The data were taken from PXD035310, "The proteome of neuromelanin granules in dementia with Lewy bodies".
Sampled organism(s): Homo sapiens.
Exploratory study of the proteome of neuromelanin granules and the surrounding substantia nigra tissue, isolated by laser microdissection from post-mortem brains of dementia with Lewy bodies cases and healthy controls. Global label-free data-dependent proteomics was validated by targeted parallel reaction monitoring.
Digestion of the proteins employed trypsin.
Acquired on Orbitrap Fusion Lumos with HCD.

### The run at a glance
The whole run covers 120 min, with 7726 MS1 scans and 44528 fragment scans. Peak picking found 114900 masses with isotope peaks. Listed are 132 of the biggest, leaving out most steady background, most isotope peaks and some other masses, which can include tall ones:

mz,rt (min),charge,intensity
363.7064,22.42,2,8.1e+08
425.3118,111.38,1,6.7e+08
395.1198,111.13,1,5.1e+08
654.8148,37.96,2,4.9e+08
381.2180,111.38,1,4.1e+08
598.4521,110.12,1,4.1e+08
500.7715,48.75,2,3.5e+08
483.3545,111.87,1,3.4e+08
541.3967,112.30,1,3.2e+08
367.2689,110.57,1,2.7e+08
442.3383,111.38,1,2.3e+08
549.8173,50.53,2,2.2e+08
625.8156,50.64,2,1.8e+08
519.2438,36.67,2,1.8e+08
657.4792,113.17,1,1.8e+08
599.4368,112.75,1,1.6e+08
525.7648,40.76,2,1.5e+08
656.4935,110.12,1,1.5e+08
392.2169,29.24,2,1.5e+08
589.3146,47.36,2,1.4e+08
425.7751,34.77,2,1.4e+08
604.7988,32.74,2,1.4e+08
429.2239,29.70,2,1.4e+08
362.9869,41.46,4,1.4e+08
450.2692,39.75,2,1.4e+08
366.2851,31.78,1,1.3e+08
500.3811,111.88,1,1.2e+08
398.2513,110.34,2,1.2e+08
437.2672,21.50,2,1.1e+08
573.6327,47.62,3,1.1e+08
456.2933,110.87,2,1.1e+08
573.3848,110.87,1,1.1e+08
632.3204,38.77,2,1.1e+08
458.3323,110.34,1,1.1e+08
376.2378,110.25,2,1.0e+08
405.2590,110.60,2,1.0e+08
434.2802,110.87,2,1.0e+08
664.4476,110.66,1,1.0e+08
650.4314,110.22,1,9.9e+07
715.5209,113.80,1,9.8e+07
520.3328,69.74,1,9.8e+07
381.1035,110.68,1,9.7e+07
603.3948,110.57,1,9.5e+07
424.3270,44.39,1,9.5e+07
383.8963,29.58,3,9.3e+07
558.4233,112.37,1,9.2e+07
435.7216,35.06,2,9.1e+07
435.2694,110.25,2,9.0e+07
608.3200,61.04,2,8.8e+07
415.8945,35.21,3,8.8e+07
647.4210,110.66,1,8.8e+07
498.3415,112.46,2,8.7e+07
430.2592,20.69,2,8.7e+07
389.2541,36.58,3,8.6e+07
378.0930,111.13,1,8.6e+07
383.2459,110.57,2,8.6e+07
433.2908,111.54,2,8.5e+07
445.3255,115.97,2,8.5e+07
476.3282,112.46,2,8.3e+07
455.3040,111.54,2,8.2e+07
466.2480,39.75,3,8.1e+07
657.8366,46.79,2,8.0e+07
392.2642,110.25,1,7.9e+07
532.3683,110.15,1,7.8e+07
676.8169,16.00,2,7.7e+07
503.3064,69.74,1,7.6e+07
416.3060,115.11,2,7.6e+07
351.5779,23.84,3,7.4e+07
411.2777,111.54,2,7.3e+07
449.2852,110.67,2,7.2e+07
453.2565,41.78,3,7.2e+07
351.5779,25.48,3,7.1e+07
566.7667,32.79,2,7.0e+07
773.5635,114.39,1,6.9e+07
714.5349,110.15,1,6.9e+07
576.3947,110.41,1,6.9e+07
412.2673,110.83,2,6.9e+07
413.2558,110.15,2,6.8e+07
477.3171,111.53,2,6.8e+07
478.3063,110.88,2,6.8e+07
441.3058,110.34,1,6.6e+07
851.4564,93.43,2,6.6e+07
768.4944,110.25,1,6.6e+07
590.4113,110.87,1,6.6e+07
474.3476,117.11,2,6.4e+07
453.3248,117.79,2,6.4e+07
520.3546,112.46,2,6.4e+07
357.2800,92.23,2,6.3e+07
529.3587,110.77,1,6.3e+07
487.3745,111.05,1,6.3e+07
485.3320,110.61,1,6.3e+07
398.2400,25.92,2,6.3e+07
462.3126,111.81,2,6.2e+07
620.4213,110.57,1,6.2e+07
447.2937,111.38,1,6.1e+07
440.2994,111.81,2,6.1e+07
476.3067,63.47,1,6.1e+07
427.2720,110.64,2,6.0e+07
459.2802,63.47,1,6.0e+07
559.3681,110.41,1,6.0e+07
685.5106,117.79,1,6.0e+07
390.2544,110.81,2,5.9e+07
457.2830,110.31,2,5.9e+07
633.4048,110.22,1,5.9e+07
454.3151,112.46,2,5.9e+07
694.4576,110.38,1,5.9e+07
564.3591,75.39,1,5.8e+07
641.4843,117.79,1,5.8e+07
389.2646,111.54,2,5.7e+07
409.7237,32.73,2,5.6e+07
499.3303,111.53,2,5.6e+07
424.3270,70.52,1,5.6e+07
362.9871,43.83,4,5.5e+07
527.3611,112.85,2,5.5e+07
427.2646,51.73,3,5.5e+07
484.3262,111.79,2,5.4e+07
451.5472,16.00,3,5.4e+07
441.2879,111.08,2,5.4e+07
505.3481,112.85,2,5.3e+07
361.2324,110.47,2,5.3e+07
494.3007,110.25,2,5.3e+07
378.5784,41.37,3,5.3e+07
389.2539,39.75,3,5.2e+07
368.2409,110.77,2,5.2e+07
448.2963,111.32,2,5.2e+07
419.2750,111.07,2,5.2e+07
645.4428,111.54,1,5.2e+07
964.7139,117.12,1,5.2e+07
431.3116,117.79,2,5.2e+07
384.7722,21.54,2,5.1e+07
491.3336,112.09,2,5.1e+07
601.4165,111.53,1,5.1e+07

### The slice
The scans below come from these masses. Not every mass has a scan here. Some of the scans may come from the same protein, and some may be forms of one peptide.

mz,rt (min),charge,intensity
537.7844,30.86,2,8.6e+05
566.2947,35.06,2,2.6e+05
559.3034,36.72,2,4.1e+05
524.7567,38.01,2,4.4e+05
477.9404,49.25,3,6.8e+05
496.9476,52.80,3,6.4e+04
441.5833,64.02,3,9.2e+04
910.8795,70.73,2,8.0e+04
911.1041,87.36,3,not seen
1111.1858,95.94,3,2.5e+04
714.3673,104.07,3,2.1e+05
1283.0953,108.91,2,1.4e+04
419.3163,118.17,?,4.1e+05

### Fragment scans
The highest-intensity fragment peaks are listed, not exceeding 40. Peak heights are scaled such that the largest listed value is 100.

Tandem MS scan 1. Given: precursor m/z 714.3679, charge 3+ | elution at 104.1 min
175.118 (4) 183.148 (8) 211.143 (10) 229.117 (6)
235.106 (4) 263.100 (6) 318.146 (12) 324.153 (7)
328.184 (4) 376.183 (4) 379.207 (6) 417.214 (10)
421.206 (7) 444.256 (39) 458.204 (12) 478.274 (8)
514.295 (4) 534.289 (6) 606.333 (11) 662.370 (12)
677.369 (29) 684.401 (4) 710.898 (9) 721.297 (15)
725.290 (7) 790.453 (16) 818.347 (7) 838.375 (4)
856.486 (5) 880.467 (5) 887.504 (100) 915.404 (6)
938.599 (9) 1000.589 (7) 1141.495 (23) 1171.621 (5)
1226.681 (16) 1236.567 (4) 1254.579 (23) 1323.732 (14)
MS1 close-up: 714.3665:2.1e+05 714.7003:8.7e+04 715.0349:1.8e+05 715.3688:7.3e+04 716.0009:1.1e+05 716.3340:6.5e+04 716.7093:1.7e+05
Assigned peaks: 175.118 is y1, 379.207 is y3, 478.274 is y4, 606.333 is y5, 677.369 is y6, 790.453 is y7, 887.504 is y8, 444.256 is y8++, 1000.589 is y9, 1226.681 is y11, 1323.732 is y12, 662.370 is y12++, 710.898 is y13++, 318.146 is b3, 417.214 is b4, 721.297 is b7, 818.347 is b8, 915.404 is b9, 1141.495 is b11, 1254.579 is b12, 1236.567 is b12-H2O, 183.148 is internal-LP-CO, 211.143 is internal-LP, 324.153 is internal-PPE, 421.206 is internal-PPPE, 534.289 is internal-PPPEL
Possible peptides:
* M[Oxidation]GLVSC[Carbamidomethyl]GPPPELPLAQVFGR: 99%
Protein: Brevican core protein (BCAN, Q96GW7)

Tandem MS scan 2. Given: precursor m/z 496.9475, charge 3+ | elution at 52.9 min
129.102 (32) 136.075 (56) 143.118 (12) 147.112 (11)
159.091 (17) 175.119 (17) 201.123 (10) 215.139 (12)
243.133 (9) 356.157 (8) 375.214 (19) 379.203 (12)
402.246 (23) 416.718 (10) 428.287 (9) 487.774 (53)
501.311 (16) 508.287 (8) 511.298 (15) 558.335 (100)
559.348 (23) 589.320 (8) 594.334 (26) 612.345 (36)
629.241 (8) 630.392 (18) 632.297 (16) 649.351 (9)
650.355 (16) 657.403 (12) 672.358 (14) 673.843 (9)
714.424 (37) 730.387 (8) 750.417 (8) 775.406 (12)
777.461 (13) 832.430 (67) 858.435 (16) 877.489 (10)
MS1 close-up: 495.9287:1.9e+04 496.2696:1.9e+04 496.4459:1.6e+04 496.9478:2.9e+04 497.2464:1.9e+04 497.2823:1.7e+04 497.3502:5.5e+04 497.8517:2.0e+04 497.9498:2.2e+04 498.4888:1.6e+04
Assigned peaks: 175.119 is y1, 402.246 is y3, 501.311 is y4, 558.335 is y5, 657.403 is y6, 714.424 is y7, 877.489 is y8, 511.298 is b4, 612.345 is b5, 775.406 is b6, 832.430 is b7, 416.718 is b7++, 594.334 is b5-H2O, 379.203 is b6-H2O++, 649.351 is b12-NH3++, 215.139 is internal-LT, 136.075 is Imm-Y
Possible peptides:
* [Carbamidomethyl]-RSPLTYGVGVLNR: 60%
* something unlisted: 40%
Protein: Heat shock 70 kDa protein 12A (HSPA12A, O43301) (or a close relative), if the peptide is right

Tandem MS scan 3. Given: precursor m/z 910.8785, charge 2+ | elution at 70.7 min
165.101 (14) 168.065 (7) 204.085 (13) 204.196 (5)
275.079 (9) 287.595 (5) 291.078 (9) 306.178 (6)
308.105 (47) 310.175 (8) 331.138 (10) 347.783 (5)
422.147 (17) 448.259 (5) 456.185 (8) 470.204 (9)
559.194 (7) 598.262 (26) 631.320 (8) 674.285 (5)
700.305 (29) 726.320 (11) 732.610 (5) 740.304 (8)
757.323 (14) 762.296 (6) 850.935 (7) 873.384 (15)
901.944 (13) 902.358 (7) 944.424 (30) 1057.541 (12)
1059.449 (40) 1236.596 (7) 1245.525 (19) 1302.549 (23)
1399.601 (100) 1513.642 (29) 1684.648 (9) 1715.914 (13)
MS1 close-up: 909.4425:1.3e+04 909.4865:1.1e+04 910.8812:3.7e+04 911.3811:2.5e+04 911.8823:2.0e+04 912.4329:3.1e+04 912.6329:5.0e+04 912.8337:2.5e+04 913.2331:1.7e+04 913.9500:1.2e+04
Assigned peaks: 310.175 is y2, 470.204 is y3, 598.262 is y5, 726.320 is y6, 873.384 is y7, 944.424 is y8, 1059.449 is y9, 1245.525 is y10, 1302.549 is y11, 1399.601 is y12, 700.305 is y12++, 1513.642 is y13, 757.323 is y13++, 308.105 is b2, 422.147 is b3, 762.296 is b6, 559.194 is b5-NH3, 902.358 is precursor-NH3++, 275.079 is internal-C[Carbamidomethyl]N, 456.185 is internal-PGWD, 674.285 is internal-PGWDAF
Possible peptides:
* FC[Carbamidomethyl]NPGWDAFQGAC[Carbamidomethyl]YK: 99%
Protein: Brevican core protein (BCAN, Q96GW7)

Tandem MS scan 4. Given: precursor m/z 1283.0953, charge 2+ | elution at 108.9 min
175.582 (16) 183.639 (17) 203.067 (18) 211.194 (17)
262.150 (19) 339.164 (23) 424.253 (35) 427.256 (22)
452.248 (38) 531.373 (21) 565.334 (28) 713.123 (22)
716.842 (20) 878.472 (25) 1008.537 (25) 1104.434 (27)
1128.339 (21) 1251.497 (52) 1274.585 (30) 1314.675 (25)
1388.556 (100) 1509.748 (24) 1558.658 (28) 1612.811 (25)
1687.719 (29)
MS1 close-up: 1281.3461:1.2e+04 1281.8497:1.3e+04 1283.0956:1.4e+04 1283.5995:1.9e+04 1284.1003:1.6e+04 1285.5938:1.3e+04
Assigned peaks: 262.150 is y2, 1104.434 is y8, 1251.497 is y9, 1388.556 is y10, 1558.658 is y12, 1687.719 is y13, 339.164 is b3, 452.248 is b4, 565.334 is b5, 878.472 is b8, 1314.675 is b12, 424.253 is a4, 1274.585 is precursor-NH3++
Possible peptides:
* [Gln->pyro-Glu]-QLNIIQNAEAVHFFC[Carbamidomethyl]NYEESR: 90%
Protein: 4-aminobutyrate aminotransferase, mitochondrial (ABAT, P80404)

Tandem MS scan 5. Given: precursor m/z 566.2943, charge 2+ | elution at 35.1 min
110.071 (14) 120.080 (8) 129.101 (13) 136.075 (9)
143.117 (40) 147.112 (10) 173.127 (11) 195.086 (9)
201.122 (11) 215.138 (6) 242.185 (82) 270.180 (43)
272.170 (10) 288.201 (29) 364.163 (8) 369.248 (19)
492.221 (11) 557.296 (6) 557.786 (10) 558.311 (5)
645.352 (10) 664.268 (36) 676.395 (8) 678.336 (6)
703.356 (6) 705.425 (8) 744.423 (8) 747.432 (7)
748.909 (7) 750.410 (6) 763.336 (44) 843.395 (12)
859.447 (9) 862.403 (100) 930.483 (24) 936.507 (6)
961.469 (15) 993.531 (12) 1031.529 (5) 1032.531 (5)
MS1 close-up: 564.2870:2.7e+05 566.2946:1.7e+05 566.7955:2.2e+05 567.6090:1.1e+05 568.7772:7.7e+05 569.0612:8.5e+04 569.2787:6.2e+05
Assigned peaks: 147.112 is y1, 364.163 is y3, 492.221 is y5, 664.268 is y7, 763.336 is y8, 862.403 is y9, 961.469 is y10, 270.180 is b2, 369.248 is b3, 129.101 is y1-H2O, 750.410 is b8-H2O, 143.117 is a1, 242.185 is a2
Possible peptides:
* [Carbamidomethyl]-LVVVGDGAC[Carbamidomethyl]GK: 80%
* something unlisted: 20%
Protein: Rho-related GTP-binding protein RhoB (RHOB, P62745), if the peptide is right

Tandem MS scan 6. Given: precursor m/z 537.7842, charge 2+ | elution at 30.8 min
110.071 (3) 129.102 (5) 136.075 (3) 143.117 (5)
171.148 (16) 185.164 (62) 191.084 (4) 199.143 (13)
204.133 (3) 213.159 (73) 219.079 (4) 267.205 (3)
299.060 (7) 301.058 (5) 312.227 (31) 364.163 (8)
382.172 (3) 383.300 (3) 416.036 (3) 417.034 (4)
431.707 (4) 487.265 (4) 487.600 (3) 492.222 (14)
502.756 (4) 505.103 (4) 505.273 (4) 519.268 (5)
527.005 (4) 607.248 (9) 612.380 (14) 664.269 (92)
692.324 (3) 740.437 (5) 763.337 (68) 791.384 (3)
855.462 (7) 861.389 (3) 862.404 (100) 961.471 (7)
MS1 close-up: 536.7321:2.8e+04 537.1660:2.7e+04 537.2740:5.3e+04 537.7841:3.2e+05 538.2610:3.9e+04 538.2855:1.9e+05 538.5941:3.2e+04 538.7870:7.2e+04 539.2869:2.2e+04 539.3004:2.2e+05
Assigned peaks: 204.133 is y2, 364.163 is y3, 492.222 is y5, 607.248 is y6, 664.269 is y7, 763.337 is y8, 382.172 is y8++, 862.404 is y9, 431.707 is y9++, 961.471 is y10, 213.159 is b2, 312.227 is b3, 129.102 is y1-H2O, 185.164 is a2, 171.148 is internal-VV-CO, 199.143 is internal-VV
Possible peptides:
* LVVVGDGAC[Carbamidomethyl]GK: 99%
Protein: Rho-related GTP-binding protein RhoB (RHOB, P62745)

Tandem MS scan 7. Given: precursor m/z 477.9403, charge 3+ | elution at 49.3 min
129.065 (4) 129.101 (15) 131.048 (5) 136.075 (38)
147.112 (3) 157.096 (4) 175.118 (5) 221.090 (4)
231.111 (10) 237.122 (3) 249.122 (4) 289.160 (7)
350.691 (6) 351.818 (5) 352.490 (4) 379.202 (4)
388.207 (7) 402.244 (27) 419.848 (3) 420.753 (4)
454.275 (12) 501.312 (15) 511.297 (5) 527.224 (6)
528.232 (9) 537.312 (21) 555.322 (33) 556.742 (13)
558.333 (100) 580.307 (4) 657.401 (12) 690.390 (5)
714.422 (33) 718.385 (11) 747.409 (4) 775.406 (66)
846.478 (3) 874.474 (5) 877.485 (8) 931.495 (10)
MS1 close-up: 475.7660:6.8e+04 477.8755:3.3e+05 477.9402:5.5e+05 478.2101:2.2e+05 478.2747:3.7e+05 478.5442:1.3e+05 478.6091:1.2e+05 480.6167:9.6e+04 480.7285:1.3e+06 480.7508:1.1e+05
Assigned peaks: 175.118 is y1, 289.160 is y2, 402.244 is y3, 501.312 is y4, 558.333 is y5, 657.401 is y6, 714.422 is y7, 877.485 is y8, 454.275 is b4, 555.322 is b5, 718.385 is b6, 775.406 is b7, 388.207 is b7++, 874.474 is b8, 931.495 is b9, 537.312 is b5-H2O, 350.691 is b6-H2O++, 379.202 is b7-H2O++, 690.390 is a6, 747.409 is a7, 846.478 is a8, 129.101 is internal-GV-CO, 157.096 is internal-GV, 221.090 is internal-YG, 136.075 is Imm-Y
Possible peptides:
* RSPLTYGVGVLNR: 99%
Protein: Heat shock 70 kDa protein 12A (HSPA12A, O43301) (or a close relative)

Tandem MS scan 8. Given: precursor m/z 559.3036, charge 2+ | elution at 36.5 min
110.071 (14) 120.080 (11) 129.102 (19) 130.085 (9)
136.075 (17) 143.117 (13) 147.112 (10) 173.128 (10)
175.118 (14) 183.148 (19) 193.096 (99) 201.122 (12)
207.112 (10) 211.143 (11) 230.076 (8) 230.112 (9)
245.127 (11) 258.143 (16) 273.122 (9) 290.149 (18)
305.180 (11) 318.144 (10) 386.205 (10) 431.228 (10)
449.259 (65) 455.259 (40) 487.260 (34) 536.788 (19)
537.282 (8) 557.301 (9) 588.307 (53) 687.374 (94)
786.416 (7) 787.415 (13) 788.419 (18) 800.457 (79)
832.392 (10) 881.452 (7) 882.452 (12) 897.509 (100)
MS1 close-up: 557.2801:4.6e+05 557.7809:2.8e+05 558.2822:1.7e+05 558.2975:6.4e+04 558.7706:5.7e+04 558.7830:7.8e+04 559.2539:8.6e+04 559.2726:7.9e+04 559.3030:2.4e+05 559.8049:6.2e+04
Assigned peaks: 175.118 is y1, 487.260 is y4, 588.307 is y5, 687.374 is y6, 800.457 is y7, 897.509 is y8, 449.259 is y8++, 318.144 is b2, 431.228 is b3, 193.096 is a1, 290.149 is a2, 173.128 is internal-VT-CO, 183.148 is internal-PI-CO, 201.122 is internal-VT, 211.143 is internal-PI, 136.075 is Imm-Y
Possible peptides:
* [Carbamidomethyl]-YPIVTPSQR: 85%
* something unlisted: 15%
Protein: Brevican core protein (BCAN, Q96GW7)

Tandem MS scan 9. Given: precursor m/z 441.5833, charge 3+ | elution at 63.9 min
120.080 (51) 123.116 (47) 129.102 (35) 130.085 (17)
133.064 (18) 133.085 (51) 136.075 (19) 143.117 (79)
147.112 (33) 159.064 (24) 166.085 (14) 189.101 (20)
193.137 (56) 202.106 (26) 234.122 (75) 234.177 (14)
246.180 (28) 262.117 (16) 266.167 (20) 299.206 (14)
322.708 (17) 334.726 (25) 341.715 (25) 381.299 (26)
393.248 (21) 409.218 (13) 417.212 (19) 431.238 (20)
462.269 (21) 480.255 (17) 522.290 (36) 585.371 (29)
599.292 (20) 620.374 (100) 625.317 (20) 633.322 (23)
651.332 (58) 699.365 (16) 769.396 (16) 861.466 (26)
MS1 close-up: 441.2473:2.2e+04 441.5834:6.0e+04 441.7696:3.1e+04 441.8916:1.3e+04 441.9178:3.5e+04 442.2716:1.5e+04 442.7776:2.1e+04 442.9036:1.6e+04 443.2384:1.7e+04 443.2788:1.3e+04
Assigned peaks: 147.112 is y1, 246.180 is y2, 393.248 is y3, 522.290 is y4, 651.332 is y5, 861.466 is y7, 431.238 is y7++, 299.206 is b2, 462.269 is b3, 129.102 is y1-H2O, 130.085 is y1-NH3, 633.322 is y5-H2O, 143.117 is a1, 120.080 is Imm-F, 136.075 is Imm-Y
Possible peptides:
* [Carbamidomethyl]-LKYPLEEFVK: 60%
* LK[Carbamidomethyl]YPLEEFVK: 10%
* something unlisted: 30%
Protein: 4-aminobutyrate aminotransferase, mitochondrial (ABAT, P80404), if the peptide is right

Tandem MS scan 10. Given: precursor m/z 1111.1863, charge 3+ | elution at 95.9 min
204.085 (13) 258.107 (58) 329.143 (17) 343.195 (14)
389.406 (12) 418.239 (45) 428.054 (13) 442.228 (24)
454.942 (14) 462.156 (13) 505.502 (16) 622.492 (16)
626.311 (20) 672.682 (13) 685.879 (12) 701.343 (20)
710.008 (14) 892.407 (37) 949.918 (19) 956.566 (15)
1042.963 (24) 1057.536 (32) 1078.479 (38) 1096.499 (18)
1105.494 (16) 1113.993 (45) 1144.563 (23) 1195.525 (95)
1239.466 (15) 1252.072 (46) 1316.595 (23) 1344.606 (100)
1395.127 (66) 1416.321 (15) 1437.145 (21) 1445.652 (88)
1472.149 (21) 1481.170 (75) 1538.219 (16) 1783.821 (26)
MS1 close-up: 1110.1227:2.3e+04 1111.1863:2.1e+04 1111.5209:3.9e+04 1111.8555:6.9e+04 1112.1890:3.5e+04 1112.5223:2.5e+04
Assigned peaks: 418.239 is y4, 1057.536 is y10, 1144.563 is y11, 1783.821 is y17, 892.407 is y17++, 949.918 is y18++, 1042.963 is y19++, 1078.479 is y20++, 1113.993 is y21++, 1195.525 is y22++, 1252.072 is y23++, 1344.606 is y25++, 1395.127 is y26++, 1445.652 is y27++, 1481.170 is y28++, 258.107 is b3, 442.228 is b5, 701.343 is b8, 1437.145 is y27-NH3++, 1472.149 is y28-H2O++, 626.311 is b7-H2O, 1105.494 is precursor-NH3+++
Possible peptides:
* GAEIATTGQLYAAWDGGLDHC[Carbamidomethyl]SPGWLADGSVR: 99%
Protein: Brevican core protein (BCAN, Q96GW7)

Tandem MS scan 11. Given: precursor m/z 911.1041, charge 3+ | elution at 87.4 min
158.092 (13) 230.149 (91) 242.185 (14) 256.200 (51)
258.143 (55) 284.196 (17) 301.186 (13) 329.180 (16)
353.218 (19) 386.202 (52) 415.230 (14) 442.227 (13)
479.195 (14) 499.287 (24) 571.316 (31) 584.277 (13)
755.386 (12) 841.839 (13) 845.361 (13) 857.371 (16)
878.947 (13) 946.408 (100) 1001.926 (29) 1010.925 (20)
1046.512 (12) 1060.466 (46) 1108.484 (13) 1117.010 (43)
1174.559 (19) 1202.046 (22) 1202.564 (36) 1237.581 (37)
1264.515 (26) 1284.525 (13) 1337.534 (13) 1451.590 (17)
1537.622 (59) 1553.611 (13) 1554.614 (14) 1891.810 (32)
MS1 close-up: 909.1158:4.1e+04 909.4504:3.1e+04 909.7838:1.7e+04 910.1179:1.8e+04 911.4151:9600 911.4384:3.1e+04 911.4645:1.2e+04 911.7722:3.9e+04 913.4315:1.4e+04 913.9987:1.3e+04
Assigned peaks: 584.277 is y4, 857.371 is y7, 1108.484 is y9, 1337.534 is y12, 1553.611 is y14, 1891.810 is y17, 946.408 is y17++, 1010.925 is y18++, 1060.466 is y19++, 1117.010 is y20++, 1202.046 is y22++, 1237.581 is y23++, 258.143 is b2, 329.180 is b3, 386.202 is b4, 499.287 is b5, 158.092 is y1-NH3, 1001.926 is y18-H2O++, 230.149 is a2, 301.186 is a3, 284.196 is internal-GII, 1554.614 is y14 iso1
Possible peptides:
* [Carbamidomethyl]-TVAGIIVEPIQSEGGDNHASDDFFR: 30%
* something unlisted: 70%
Protein: 4-aminobutyrate aminotransferase, mitochondrial (ABAT, P80404), if the peptide is right

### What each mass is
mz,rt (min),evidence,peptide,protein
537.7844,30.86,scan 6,LVVVGDGAC[Carbamidomethyl]GK,RHOB
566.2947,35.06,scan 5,[Carbamidomethyl]-LVVVGDGAC[Carbamidomethyl]GK (uncertain),"RHOB, if the peptide is right"
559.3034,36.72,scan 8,[Carbamidomethyl]-YPIVTPSQR,BCAN
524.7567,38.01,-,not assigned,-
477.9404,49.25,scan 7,RSPLTYGVGVLNR,HSPA12A (or a close relative)
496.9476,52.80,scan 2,[Carbamidomethyl]-RSPLTYGVGVLNR (uncertain),"HSPA12A (or a close relative), if the peptide is right"
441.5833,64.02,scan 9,[Carbamidomethyl]-LKYPLEEFVK (uncertain),"ABAT, if the peptide is right"
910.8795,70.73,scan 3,FC[Carbamidomethyl]NPGWDAFQGAC[Carbamidomethyl]YK,BCAN
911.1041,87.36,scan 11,[Carbamidomethyl]-TVAGIIVEPIQSEGGDNHASDDFFR (only a guess),"ABAT, if the peptide is right"
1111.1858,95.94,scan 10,GAEIATTGQLYAAWDGGLDHC[Carbamidomethyl]SPGWLADGSVR,BCAN
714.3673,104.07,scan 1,M[Oxidation]GLVSC[Carbamidomethyl]GPPPELPLAQVFGR,BCAN
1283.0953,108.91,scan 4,[Gln->pyro-Glu]-QLNIIQNAEAVHFFC[Carbamidomethyl]NYEESR,ABAT
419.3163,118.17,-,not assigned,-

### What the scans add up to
- Scans 1, 3, 8 and 10: 4 peptides of Brevican core protein (BCAN, Q96GW7). These scans cover residues 281-321, 687-701 and 810-829 of its 911 residues.